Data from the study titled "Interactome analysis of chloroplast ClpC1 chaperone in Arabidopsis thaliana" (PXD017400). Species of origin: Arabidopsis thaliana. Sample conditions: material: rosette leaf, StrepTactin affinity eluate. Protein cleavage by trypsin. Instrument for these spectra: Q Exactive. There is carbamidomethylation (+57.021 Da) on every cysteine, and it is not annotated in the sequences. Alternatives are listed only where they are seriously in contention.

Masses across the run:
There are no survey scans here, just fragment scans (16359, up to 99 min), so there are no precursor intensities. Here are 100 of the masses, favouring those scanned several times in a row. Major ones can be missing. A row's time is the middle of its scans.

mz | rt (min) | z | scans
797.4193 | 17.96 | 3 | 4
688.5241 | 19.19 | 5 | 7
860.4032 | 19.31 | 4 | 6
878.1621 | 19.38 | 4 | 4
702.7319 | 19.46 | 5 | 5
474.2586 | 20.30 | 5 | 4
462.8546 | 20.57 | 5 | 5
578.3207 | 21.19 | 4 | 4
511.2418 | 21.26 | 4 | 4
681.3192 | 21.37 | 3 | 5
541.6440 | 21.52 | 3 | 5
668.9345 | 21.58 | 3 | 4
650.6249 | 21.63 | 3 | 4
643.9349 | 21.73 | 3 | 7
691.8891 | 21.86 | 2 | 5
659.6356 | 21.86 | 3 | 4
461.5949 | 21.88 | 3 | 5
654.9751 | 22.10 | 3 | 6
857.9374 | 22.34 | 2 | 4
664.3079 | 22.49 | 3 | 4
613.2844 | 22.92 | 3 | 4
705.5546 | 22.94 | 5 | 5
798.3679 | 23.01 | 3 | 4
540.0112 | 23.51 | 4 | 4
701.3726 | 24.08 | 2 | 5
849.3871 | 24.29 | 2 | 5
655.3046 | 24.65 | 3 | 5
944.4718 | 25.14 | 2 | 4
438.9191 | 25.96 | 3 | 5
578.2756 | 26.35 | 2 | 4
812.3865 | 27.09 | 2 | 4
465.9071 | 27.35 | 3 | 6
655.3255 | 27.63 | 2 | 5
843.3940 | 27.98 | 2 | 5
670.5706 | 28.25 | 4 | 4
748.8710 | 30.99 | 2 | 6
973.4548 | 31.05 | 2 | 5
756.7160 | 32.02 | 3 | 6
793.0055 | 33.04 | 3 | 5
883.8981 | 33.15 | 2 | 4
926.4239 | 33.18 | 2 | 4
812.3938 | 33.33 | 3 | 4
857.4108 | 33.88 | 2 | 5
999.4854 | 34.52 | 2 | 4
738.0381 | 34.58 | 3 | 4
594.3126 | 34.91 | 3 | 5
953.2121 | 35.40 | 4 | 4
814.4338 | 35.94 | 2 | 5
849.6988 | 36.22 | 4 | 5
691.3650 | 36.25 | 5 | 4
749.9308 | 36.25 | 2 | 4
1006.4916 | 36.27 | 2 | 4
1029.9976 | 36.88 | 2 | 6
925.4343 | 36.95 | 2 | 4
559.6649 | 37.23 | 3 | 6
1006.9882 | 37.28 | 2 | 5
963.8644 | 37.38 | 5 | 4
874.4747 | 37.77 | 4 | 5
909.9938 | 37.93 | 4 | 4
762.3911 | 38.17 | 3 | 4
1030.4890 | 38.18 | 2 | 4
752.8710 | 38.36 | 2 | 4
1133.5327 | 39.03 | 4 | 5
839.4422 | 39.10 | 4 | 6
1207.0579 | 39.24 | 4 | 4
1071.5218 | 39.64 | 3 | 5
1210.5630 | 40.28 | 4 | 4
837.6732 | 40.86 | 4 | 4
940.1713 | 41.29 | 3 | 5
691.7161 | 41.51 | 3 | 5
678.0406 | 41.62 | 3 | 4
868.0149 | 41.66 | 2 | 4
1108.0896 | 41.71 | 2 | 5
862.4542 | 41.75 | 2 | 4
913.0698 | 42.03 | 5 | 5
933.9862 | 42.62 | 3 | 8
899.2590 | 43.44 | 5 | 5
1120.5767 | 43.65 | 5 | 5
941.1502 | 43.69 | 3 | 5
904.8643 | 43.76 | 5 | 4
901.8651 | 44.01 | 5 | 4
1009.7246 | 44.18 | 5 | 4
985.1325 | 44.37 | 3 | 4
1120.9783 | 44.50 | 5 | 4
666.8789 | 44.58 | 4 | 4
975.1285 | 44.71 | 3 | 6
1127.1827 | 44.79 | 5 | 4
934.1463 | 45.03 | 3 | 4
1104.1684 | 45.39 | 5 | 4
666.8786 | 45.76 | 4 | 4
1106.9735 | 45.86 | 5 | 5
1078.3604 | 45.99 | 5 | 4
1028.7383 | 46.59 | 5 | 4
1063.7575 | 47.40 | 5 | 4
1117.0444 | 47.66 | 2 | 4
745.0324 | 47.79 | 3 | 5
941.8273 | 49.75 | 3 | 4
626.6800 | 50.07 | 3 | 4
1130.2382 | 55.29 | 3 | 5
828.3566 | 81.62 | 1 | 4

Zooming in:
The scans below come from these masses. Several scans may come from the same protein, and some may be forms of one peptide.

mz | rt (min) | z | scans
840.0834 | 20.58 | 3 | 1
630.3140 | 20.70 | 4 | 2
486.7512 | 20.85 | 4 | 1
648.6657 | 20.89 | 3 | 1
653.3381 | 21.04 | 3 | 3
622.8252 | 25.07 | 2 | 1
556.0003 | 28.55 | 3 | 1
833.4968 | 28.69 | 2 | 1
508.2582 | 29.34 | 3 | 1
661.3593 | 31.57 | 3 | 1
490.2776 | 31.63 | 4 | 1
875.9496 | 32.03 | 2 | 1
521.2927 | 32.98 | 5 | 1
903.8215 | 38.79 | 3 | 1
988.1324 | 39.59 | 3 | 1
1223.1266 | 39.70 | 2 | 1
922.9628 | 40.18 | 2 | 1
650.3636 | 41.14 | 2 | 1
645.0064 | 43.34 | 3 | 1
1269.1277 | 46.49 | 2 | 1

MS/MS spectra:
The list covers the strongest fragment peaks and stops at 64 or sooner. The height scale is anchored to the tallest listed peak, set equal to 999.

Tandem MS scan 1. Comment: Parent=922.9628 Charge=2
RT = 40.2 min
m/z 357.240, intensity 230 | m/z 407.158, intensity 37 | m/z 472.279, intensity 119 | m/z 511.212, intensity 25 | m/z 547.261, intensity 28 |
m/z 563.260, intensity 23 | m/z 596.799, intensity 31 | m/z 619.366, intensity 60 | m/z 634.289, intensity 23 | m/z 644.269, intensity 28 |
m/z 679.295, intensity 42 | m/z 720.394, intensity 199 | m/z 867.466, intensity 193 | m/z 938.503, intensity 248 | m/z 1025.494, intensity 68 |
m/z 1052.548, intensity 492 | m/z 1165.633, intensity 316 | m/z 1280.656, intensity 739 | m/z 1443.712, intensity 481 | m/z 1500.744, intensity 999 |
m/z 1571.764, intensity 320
Top candidate: ATTAGYDLNAFTFDPIK, probability 0.99
From: Thiamine thiazole synthase, chloroplastic (THI1, Q38814)
Assigned peaks: int AGYD = 407.158, y4+ = 472.279, b6-H2O+ = 547.261, y6+ = 720.394, y7+ = 867.466, y8+ = 938.503, y9+ = 1052.548, y10+ = 1165.633, y11+ = 1280.656, y12+ = 1443.712, y13+ = 1500.744, y14+ = 1571.764

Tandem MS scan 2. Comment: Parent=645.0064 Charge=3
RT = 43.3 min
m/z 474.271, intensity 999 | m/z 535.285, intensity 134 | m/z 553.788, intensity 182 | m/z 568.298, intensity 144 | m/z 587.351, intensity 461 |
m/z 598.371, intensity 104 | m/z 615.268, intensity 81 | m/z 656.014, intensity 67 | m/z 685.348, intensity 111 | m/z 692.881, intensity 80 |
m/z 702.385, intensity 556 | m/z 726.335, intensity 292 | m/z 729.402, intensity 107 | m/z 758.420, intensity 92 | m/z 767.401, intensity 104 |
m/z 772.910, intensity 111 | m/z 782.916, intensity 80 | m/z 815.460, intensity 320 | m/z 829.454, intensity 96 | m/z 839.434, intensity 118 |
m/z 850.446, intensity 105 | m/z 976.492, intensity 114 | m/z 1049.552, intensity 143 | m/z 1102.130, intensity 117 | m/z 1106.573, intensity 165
Top candidate: DAALNAIQSPLLDIGIER + an aluminium ion in place of three protons (+23.958 Da) (site open), probability 0.40
From: Cell division protein FtsZ homolog 2-1, chloroplastic (FTSZ2-1, O82533) (or a close relative), if the peptide is right
Assigned peaks: y4+ = 474.271, y5+ = 587.351, y6+ = 726.335, y14-H2O++ = 772.910, y15-H2O++ = 829.454, y7+ = 839.434, y9+ = 1049.552

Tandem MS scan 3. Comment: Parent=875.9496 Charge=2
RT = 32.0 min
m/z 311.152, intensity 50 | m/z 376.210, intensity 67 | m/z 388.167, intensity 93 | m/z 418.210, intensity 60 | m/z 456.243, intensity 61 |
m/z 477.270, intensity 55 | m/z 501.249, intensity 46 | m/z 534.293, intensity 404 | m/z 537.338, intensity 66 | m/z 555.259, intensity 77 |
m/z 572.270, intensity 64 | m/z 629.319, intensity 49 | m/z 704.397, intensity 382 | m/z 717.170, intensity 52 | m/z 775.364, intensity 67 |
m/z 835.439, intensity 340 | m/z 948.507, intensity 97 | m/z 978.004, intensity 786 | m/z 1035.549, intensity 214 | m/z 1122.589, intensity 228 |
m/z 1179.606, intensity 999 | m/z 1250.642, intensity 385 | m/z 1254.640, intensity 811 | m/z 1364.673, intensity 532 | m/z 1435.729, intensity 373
Top candidate: AIMANAGSSLMGIGTATGK, probability 0.99
From: Cell division protein FtsZ homolog 2-1, chloroplastic (FTSZ2-1, O82533) (or a close relative)
Assigned peaks: int MANA = 388.167, y5+ = 477.270, b5+ = 501.249, y6+ = 534.293, b6-NH3+ = 555.259, b7+ = 629.319, y8+ = 704.397, y17-NH3++ = 775.364, y9+ = 835.439, y10+ = 948.507, y11+ = 1035.549, y12+ = 1122.589, y13+ = 1179.606, y14+ = 1250.642, y15+ = 1364.673, y16+ = 1435.729

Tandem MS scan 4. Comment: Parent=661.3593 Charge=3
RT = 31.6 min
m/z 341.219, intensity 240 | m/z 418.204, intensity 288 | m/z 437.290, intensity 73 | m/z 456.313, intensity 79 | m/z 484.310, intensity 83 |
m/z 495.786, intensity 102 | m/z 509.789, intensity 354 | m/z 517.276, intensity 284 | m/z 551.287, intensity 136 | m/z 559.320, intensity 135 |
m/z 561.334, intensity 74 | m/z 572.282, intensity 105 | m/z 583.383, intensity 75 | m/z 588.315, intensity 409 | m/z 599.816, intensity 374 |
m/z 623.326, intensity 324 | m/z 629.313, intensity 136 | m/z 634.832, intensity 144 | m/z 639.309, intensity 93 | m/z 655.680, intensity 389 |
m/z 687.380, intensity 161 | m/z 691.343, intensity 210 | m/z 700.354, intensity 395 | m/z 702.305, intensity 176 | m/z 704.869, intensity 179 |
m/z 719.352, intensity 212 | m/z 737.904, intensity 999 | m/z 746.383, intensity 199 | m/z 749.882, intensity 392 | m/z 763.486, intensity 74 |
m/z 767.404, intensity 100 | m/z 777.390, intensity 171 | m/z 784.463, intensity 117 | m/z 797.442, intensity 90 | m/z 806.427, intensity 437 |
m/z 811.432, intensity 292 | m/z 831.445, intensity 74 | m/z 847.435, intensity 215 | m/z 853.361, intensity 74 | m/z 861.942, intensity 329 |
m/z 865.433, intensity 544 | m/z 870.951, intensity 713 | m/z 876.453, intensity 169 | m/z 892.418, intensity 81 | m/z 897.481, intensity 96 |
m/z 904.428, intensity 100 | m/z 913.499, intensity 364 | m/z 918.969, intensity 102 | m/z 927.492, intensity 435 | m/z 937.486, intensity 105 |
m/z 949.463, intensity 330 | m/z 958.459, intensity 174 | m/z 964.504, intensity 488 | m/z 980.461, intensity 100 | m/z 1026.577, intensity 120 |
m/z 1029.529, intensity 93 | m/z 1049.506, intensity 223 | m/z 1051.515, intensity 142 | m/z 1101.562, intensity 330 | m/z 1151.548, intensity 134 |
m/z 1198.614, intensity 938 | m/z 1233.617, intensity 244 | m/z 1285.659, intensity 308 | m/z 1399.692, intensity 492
Top candidate: KLELVNSPHVELDFVDK, probability 0.99
From: Emb1703 (AXX17_At3g56080, A0A178VIL5)
Assigned peaks: b4+ = 484.310, b9++ = 509.789, y9++ = 551.287, b10++ = 559.320, b5+ = 583.383, y10++ = 599.816, parent-NH3+++ = 655.680, y12-H2O++ = 691.343, y12++ = 700.354, y6-NH3+ = 719.352, b13++ = 737.904, y13++ = 749.882, b7+ = 784.463, y14++ = 806.427, b14++ = 811.432, y7-H2O+ = 847.435, y15-H2O++ = 861.942, y7+ = 865.433, y15++ = 870.951, y16-NH3++ = 918.969, y16++ = 927.492, y8+ = 964.504, y9+ = 1101.562, y10+ = 1198.614, y11+ = 1285.659, y12+ = 1399.692

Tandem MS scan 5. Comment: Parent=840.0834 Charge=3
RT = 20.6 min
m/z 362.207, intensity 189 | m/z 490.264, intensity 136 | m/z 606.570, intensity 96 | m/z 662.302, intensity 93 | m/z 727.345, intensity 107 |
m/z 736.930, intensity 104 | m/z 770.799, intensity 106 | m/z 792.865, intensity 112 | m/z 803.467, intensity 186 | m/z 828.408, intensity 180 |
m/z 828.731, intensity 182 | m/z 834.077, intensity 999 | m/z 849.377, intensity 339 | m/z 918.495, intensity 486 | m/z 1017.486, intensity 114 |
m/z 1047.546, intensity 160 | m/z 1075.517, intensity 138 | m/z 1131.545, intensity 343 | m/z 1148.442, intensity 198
Top candidate: QKLDVNKETGDNEEDISIQSQK, probability 0.90
From: Emb1703 (AXX17_At3g56080, A0A178VIL5)
Assigned peaks: y3+ = 362.207, y4+ = 490.264, b13-H2O++ = 727.345, y7+ = 803.467, parent-H2O+++ = 834.077, y8+ = 918.495, y18++ = 1017.486, y9+ = 1047.546, y20++ = 1131.545

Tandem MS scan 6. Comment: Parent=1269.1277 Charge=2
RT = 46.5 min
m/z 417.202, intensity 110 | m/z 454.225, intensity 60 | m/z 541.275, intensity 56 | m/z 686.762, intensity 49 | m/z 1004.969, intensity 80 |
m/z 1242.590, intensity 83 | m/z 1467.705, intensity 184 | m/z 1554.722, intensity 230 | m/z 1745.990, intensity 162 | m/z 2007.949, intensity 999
Top candidate: LSTDIPLNESPQALFDEYLEDK, probability 0.60
From: Uncharacterized protein At5g39530 (MUL8.23, Q8GWM5), if the peptide is right
Assigned peaks: b4+ = 417.202, y10+ = 1242.590, y12+ = 1467.705, y13+ = 1554.722, y17+ = 2007.949

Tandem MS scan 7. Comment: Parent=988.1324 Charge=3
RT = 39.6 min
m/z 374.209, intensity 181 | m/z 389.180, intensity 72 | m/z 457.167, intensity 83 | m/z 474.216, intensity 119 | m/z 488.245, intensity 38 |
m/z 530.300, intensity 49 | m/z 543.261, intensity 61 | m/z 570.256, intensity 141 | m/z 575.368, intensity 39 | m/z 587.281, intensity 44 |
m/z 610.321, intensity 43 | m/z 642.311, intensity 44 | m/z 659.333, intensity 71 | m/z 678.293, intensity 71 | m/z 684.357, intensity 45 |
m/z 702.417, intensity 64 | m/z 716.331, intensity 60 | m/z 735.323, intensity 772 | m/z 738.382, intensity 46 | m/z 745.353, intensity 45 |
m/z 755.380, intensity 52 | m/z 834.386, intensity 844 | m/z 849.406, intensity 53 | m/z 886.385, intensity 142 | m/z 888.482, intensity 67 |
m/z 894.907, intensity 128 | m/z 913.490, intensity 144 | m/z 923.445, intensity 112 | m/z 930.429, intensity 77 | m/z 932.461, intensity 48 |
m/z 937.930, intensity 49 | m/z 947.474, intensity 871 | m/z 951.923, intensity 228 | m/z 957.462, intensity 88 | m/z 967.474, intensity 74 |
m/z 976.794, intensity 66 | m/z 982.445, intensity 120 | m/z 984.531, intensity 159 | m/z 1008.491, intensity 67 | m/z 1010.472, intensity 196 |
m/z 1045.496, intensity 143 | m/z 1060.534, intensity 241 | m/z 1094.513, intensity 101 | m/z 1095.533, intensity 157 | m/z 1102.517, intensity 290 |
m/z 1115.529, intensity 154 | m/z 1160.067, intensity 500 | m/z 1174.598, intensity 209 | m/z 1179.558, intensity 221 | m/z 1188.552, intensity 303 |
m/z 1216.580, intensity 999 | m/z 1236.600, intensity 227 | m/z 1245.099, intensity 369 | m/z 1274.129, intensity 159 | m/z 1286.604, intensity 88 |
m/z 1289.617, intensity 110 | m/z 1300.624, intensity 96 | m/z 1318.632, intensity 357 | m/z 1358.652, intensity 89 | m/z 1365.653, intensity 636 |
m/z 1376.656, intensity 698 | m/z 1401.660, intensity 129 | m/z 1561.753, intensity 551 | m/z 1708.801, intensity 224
Top candidate: NPDFLEQVSSHFGQSDNIIVGCQSGGR[+14.0157], probability 0.80
From: Thiosulfate sulfurtransferase 16, chloroplastic (STR16, Q39129), if the peptide is right
Assigned peaks: b4-NH3+ = 457.167, b5-NH3+ = 570.256, b5+ = 587.281, y6+ = 678.293, b6+ = 716.331, y7+ = 735.323, y8+ = 834.386, b16-NH3++ = 886.385, b16++ = 894.907, y17++ = 923.445, y9-NH3+ = 930.429, y9+ = 947.474, b17++ = 951.923, parent-NH3+++ = 982.445, y19++ = 1010.472, y21-NH3++ = 1115.529, y11+ = 1174.598, y22-H2O++ = 1179.558, y22++ = 1188.552, y23-NH3++ = 1236.600, y23++ = 1245.099, y12+ = 1289.617, y24++ = 1318.632, y13-H2O+ = 1358.652, y13+ = 1376.656, b12+ = 1401.660, y15+ = 1561.753, y16+ = 1708.801

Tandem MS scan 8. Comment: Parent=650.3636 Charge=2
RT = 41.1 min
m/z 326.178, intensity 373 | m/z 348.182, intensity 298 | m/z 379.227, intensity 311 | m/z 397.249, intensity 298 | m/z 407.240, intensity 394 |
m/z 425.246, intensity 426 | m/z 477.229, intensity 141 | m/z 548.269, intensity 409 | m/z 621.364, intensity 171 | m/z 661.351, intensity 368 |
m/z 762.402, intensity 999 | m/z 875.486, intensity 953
Top candidate: [-17.0265]-QLTVLTLAESNK, probability 0.99
From: COP9 signalosome complex subunit 7 (CSN7, Q94JU3)
Assigned peaks: y3+ = 348.182, a4+ = 397.249, b4+ = 425.246, y4+ = 477.229, y5+ = 548.269, b6-H2O+ = 621.364, y6+ = 661.351, y7+ = 762.402, y8+ = 875.486

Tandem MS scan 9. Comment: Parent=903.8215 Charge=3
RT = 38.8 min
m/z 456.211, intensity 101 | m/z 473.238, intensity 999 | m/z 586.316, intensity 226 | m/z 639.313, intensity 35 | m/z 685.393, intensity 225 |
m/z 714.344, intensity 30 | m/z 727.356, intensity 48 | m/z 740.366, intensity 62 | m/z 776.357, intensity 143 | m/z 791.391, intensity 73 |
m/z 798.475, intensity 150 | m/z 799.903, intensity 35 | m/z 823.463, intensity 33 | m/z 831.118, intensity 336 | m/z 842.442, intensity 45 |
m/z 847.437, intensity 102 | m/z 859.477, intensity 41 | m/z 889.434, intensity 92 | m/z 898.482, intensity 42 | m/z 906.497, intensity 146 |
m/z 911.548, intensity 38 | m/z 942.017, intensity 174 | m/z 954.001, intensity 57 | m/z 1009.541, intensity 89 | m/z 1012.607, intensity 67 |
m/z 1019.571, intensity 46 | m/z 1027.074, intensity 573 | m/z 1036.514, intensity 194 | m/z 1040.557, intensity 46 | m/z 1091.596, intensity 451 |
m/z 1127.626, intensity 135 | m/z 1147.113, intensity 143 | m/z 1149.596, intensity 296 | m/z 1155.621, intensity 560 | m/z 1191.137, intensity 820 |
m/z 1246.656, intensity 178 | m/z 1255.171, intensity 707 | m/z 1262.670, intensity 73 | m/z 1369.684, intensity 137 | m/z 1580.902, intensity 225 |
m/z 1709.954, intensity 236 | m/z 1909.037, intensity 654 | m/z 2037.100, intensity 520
Top candidate: TVQAQEGLASLRDNVDTLIVIPNDK, probability 0.99
From: Cell division protein FtsZ homolog 2-1, chloroplastic (FTSZ2-1, O82533)
Assigned peaks: y4-NH3+ = 456.211, y4+ = 473.238, y5+ = 586.316, b6-H2O+ = 639.313, y6+ = 685.393, b7+ = 714.344, y7+ = 798.475, y16++ = 906.497, y8+ = 911.548, y17++ = 942.017, y9+ = 1012.607, y19++ = 1027.074, y20++ = 1091.596, y10+ = 1127.626, y21-NH3++ = 1147.113, y21++ = 1155.621, y22++ = 1191.137, y23-NH3++ = 1246.656, y23++ = 1255.171

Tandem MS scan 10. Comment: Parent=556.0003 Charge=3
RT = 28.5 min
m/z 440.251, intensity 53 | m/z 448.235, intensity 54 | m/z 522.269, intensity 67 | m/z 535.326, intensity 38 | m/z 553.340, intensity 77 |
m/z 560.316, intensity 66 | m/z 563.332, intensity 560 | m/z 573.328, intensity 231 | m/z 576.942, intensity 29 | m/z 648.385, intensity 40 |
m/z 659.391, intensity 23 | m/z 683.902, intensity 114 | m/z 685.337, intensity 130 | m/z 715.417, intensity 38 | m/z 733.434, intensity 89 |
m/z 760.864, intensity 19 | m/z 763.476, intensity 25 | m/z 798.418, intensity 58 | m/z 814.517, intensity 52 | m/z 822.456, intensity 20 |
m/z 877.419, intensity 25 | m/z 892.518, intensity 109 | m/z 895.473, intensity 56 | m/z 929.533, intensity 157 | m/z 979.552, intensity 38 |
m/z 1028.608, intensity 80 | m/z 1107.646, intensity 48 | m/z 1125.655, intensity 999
Top candidate: TVVAAVPVDKLPLESK, probability 0.99
From: Large ribosomal subunit protein cL37 (PSRP5, Q9LER7)
Assigned peaks: int PVDK = 440.251, int PVDKL = 553.340, y10++ = 563.332, y5+ = 573.328, y12++ = 648.385, y13++ = 683.902, y14++ = 733.434, y7+ = 814.517, y8+ = 929.533, y9+ = 1028.608, y10-H2O+ = 1107.646, y10+ = 1125.655

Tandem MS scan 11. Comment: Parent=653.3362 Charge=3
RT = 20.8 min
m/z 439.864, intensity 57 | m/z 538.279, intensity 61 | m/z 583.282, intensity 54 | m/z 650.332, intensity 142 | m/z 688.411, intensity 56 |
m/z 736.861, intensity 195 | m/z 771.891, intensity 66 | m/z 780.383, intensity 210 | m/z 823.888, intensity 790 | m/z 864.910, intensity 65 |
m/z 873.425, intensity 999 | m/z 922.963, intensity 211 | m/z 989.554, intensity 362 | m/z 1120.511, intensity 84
Top candidate: no reliable match

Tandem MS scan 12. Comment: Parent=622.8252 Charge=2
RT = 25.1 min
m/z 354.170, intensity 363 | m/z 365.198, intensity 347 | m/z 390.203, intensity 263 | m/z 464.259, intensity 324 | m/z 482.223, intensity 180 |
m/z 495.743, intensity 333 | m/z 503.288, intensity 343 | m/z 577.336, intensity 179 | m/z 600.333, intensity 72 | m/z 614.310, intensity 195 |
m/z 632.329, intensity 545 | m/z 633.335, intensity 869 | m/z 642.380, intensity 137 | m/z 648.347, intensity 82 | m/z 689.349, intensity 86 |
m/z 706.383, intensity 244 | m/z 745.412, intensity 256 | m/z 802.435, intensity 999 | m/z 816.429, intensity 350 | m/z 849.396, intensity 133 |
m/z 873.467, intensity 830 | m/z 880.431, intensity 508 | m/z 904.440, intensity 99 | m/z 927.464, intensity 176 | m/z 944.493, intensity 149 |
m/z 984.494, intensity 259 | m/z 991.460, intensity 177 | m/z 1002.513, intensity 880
Top candidate: EIEAGIELNEK, probability 0.99
From: Emb1703 (AXX17_At3g56080, A0A178VIL5)
Assigned peaks: b3-H2O+ = 354.170, y3+ = 390.203, b5-H2O+ = 482.223, y4+ = 503.288, parent-NH3++ = 614.310, y5+ = 632.329, y6+ = 745.412, y7+ = 802.435, y8+ = 873.467, y9-H2O+ = 984.494, y9+ = 1002.513

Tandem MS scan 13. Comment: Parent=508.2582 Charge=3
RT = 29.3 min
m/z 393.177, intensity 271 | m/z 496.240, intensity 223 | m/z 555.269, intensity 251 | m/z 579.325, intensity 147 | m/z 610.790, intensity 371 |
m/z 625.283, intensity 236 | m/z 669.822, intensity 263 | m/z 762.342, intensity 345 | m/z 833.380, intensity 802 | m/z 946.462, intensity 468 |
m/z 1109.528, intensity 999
Top candidate: AITQYIAHEFSDK, probability 0.99
From: Glutathione S-transferase F6 (GSTF6, P42760)
Assigned peaks: int TQY = 393.177, y4+ = 496.240, y9++ = 555.269, y10-NH3++ = 610.790, y5+ = 625.283, y11++ = 669.822, y6+ = 762.342, y7+ = 833.380, y8+ = 946.462, y9+ = 1109.528

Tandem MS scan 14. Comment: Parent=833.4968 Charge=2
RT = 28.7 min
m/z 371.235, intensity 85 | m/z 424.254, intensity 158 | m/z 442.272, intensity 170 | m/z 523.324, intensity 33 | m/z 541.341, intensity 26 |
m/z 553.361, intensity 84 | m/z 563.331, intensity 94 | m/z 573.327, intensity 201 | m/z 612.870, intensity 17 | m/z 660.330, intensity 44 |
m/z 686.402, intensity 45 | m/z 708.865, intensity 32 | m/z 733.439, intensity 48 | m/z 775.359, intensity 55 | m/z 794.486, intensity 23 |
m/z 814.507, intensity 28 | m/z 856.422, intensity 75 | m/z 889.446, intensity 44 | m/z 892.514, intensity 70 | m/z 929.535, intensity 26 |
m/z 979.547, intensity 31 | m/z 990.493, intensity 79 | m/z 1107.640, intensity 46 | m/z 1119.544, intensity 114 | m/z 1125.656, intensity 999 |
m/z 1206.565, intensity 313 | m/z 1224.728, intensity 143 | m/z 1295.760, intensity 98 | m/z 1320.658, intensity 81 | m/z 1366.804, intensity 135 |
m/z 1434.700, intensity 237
Same neutral mass as scan 10, in a different charge state and at about the same time. Recurring here: that scan's y5+, y7+, y8+, y10+, y10++ and y14++.
Top candidate: TVVAAVPVDKLPLESK, probability 0.99
From: Large ribosomal subunit protein cL37 (PSRP5, Q9LER7)
Assigned peaks: b4+ = 371.235, b5-H2O+ = 424.254, b5+ = 442.272, b6-H2O+ = 523.324, b6+ = 541.341, y10++ = 563.331, y5+ = 573.327, y11++ = 612.870, y6+ = 686.402, y14++ = 733.439, y7+ = 814.507, y8+ = 929.535, y10-H2O+ = 1107.640, y10+ = 1125.656, y11+ = 1224.728, y12+ = 1295.760, y13+ = 1366.804

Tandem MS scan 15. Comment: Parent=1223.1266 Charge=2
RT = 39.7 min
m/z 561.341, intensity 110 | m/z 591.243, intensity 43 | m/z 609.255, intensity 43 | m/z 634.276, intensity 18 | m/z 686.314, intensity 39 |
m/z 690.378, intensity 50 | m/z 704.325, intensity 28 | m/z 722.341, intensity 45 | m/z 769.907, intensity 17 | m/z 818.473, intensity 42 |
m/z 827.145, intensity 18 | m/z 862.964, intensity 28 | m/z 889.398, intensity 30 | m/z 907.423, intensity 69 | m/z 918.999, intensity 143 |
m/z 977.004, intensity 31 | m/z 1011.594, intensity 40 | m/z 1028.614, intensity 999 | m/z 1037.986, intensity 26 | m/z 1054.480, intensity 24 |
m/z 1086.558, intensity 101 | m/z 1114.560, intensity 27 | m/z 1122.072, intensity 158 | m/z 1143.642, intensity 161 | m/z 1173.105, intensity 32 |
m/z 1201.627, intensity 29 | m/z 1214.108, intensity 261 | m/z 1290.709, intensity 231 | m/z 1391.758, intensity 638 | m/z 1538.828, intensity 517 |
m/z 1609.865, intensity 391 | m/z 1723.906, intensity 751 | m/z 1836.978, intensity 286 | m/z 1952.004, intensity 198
Top candidate: TTAGYDLNAFTFDPIKESIVSR, probability 0.99
From: Thiamine thiazole synthase, chloroplastic (THI1, Q38814)
Assigned peaks: y5+ = 561.341, b6-H2O+ = 591.243, b6+ = 609.255, y6+ = 690.378, b7-H2O+ = 704.325, b7+ = 722.341, y13++ = 769.907, y7+ = 818.473, b9-H2O+ = 889.398, b9+ = 907.423, y16++ = 918.999, y9-NH3+ = 1011.594, y9+ = 1028.614, b10+ = 1054.480, y19++ = 1086.558, y20++ = 1122.072, y10+ = 1143.642, parent-H2O++ = 1214.108, y11+ = 1290.709, y12+ = 1391.758, y13+ = 1538.828, y14+ = 1609.865, y15+ = 1723.906, y16+ = 1836.978, y17+ = 1952.004

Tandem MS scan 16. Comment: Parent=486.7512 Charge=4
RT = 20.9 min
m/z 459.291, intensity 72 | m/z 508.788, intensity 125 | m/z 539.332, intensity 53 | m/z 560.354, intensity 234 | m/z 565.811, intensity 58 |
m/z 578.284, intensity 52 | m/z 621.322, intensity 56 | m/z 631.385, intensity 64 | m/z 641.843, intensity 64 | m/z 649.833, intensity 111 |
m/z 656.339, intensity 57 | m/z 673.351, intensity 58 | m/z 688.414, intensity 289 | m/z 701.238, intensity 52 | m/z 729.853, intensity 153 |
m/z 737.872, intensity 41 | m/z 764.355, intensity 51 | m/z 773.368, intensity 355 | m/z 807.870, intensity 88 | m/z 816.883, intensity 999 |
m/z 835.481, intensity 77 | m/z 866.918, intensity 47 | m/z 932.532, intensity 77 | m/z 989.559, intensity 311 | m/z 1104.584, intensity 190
Top candidate: IVVSSCGHDGPFGATGVKR, probability 0.99
From: Thiamine thiazole synthase, chloroplastic (THI1, Q38814)
Assigned peaks: y5+ = 560.354, y12++ = 621.322, y6+ = 631.385, y13++ = 649.833, y7+ = 688.414, y14++ = 729.853, y15-H2O++ = 764.355, y15++ = 773.368, y16-H2O++ = 807.870, y16++ = 816.883, y8+ = 835.481, y9+ = 932.532, y10+ = 989.559, y11+ = 1104.584

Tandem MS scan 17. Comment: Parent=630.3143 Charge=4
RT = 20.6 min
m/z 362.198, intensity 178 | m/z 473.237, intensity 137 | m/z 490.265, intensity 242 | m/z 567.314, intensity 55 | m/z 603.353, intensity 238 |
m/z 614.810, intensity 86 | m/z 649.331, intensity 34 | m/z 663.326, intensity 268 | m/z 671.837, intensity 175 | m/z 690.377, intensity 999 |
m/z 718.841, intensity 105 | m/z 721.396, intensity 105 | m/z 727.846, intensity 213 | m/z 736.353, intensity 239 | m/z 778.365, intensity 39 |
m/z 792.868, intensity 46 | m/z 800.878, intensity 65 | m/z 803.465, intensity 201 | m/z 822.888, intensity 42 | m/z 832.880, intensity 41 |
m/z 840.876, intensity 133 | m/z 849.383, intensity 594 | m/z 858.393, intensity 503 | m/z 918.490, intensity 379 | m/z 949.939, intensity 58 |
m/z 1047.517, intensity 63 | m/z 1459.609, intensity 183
Same neutral mass as scan 5, in a different charge state and at about the same time. Shared peaks include scan 5's y3+, y4+, y7+ and y8+.
Top candidate: QKLDVNKETGDNEEDISIQSQK, probability 0.90
From: Emb1703 (AXX17_At3g56080, A0A178VIL5)
Assigned peaks: y3+ = 362.198, y4-NH3+ = 473.237, y4+ = 490.265, b5-NH3+ = 567.314, y5+ = 603.353, b11++ = 614.810, b12-NH3++ = 663.326, b12++ = 671.837, y6+ = 690.377, b13-NH3++ = 727.846, b13++ = 736.353, b14++ = 800.878, y7+ = 803.465, b15-H2O++ = 849.383, b15++ = 858.393, y8+ = 918.490, b17-NH3++ = 949.939, y9+ = 1047.517

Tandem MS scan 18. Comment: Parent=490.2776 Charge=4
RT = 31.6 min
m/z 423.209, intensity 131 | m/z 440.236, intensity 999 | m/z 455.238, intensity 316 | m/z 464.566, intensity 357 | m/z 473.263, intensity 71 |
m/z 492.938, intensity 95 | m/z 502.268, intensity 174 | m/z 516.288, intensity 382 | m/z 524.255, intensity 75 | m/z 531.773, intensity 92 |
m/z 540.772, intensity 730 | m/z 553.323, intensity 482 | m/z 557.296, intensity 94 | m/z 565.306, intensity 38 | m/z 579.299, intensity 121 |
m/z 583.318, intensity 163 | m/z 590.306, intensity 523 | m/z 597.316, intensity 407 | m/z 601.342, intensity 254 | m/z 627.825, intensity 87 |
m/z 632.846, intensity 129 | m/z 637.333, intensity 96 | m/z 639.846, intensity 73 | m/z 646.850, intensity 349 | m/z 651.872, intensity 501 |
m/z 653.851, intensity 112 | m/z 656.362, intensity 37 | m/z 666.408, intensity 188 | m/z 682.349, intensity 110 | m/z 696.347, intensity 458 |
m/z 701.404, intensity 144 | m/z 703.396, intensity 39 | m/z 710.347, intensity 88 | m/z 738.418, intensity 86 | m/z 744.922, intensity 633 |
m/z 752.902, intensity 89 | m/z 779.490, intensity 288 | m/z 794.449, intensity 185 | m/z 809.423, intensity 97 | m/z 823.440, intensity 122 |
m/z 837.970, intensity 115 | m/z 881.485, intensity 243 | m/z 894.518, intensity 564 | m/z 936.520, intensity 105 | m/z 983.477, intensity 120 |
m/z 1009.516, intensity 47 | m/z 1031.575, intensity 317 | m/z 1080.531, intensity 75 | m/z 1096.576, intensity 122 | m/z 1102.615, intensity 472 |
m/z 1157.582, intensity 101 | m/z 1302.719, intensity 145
Top candidate: VPSSVSVTVAHDLLLAGHR, probability 0.99
From: Thiosulfate sulfurtransferase 16, chloroplastic (STR16, Q39129)
Assigned peaks: y4-NH3+ = 423.209, y4+ = 440.236, y9++ = 516.288, y5+ = 553.323, b6+ = 557.296, b12++ = 590.306, y11++ = 601.342, b13++ = 646.850, y12++ = 651.872, b7+ = 656.362, y6+ = 666.408, y13++ = 701.404, b14++ = 703.396, y14++ = 744.922, y7+ = 779.490, y15++ = 794.449, y16++ = 837.970, y17++ = 881.485, y8+ = 894.518, y9+ = 1031.575, y10+ = 1102.615, y12+ = 1302.719

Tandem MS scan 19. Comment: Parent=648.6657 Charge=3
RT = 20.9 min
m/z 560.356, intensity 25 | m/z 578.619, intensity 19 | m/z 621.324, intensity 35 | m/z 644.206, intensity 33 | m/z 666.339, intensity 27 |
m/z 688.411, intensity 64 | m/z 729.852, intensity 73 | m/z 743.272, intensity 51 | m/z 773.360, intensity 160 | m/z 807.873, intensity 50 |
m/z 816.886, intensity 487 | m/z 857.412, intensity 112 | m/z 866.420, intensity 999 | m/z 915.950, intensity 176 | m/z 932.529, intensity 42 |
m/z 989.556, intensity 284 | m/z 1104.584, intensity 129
Same neutral mass as scan 16, at another charge and at about the same time. The peaks in common include scan 16's y7+, y9+, y10+, y11+, y12++, y14++, y15++ and y16++.
Top candidate: IVVSSCGHDGPFGATGVKR, probability 0.99
From: Thiamine thiazole synthase, chloroplastic (THI1, Q38814)
Assigned peaks: y5+ = 560.356, y12++ = 621.324, y7+ = 688.411, y14++ = 729.852, y15++ = 773.360, y16-H2O++ = 807.873, y16++ = 816.886, y17-H2O++ = 857.412, y17++ = 866.420, y18++ = 915.950, y9+ = 932.529, y10+ = 989.556, y11+ = 1104.584

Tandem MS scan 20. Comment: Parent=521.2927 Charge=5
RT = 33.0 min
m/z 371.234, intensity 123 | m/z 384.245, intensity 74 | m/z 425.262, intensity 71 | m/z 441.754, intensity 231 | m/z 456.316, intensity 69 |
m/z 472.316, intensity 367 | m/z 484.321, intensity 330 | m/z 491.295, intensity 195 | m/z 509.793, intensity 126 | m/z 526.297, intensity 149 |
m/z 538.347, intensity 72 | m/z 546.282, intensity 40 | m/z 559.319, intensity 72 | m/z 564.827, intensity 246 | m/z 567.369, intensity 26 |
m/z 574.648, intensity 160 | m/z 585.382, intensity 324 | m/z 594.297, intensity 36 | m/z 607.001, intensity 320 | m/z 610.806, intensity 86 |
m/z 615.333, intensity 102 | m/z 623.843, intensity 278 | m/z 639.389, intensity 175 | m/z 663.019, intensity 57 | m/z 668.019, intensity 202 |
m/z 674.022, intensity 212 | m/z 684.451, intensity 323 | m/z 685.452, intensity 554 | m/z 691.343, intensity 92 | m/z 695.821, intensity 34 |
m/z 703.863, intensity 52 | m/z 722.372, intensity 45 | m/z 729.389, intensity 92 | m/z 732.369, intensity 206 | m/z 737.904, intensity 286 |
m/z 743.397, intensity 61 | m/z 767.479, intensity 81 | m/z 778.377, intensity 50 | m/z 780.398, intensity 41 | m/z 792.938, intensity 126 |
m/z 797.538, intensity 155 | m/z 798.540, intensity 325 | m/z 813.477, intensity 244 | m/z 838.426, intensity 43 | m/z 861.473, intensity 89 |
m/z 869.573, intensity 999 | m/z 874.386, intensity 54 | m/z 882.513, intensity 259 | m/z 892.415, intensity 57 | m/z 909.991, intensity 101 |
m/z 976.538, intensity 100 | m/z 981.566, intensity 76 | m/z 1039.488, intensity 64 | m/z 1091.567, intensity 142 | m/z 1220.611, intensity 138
Compared with scan 4, the neutral mass is about 620.37 Da heavier. The peaks in common include scan 4's b4+, b9++, b10++ and b13++. Shifted by that mass, divided by the ion's charge: that scan's y9++ to 861.473 (y14++ here), y10++ to 909.991 (y15++ here).
Top candidate: KLELVNSPHVELDFVDKIHEIK, probability 0.99
From: Emb1703 (AXX17_At3g56080, A0A178VIL5)
Assigned peaks: b3+ = 371.234, y6++ = 384.245, y7++ = 441.754, a4+ = 456.316, b4+ = 484.321, y8++ = 491.295, b9++ = 509.793, y4+ = 526.297, b10++ = 559.319, y9++ = 564.827, y14+++ = 574.648, y15+++ = 607.001, b11-NH3++ = 615.333, b11++ = 623.843, y5+ = 639.389, y17+++ = 674.022, int PHVELD = 691.343, b13-NH3++ = 729.389, b13++ = 737.904, y12++ = 743.397, y6+ = 767.479, y13++ = 792.938, y14++ = 861.473, y7+ = 882.513, y15++ = 909.991, y8+ = 981.566

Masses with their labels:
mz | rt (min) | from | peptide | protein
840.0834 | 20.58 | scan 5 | QKLDVNKETGDNEEDISIQSQK | Emb1703 (A0A178VIL5)
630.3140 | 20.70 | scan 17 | QKLDVNKETGDNEEDISIQSQK | Emb1703 (A0A178VIL5)
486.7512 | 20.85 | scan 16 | IVVSSCGHDGPFGATGVKR | THI1
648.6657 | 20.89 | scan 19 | IVVSSCGHDGPFGATGVKR | THI1
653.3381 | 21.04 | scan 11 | unknown | -
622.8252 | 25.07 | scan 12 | EIEAGIELNEK | Emb1703 (A0A178VIL5)
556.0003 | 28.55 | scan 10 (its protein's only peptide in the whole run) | TVVAAVPVDKLPLESK | PSRP5 (rests on one peptide)
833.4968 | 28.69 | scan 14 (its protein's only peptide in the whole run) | TVVAAVPVDKLPLESK | PSRP5 (rests on one peptide)
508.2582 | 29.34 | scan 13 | AITQYIAHEFSDK | GSTF6
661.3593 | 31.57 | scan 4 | KLELVNSPHVELDFVDK | Emb1703 (A0A178VIL5)
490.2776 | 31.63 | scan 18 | VPSSVSVTVAHDLLLAGHR | STR16
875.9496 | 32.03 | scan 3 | AIMANAGSSLMGIGTATGK | FTSZ2-1 (or a close relative)
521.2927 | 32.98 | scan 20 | KLELVNSPHVELDFVDKIHEIK | Emb1703 (A0A178VIL5)
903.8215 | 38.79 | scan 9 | TVQAQEGLASLRDNVDTLIVIPNDK | FTSZ2-1
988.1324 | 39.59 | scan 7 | NPDFLEQVSSHFGQSDNIIVGCQSGGR[+14.0157] (uncertain) | STR16, if the peptide is right
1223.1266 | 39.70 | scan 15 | TTAGYDLNAFTFDPIKESIVSR | THI1
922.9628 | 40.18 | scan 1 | ATTAGYDLNAFTFDPIK | THI1
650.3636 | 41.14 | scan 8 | [-17.0265]-QLTVLTLAESNK | CSN7
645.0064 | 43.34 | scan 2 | DAALNAIQSPLLDIGIER plus an aluminium ion in place of three protons (+23.958 Da), site not determined (only a guess) | FTSZ2-1 (or a close relative), if the peptide is right
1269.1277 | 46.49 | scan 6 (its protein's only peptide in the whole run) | LSTDIPLNESPQALFDEYLEDK (uncertain) | MUL8.23, if the peptide is right (rests on one peptide)

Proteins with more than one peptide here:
- Scans 1, 15, 16 and 19: 3 peptides of Thiamine thiazole synthase, chloroplastic (THI1, Q38814). These scans cover residues 46-68 and 226-244 of its 349 residues.
- Scans 3 and 9: 2 peptides of Cell division protein FtsZ homolog 2-1, chloroplastic (FTSZ2-1, O82533). These scans cover residues 253-277 and 325-343 of its 478 residues. 1 of the peptides could also come from a close relative. Scan 2 may belong here too.
- Scans 4, 5, 12, 17 and 20: 4 peptides of Emb1703 (AXX17_At3g56080, A0A178VIL5). These scans cover residues 331-352 and 360-392 of its 1123 residues.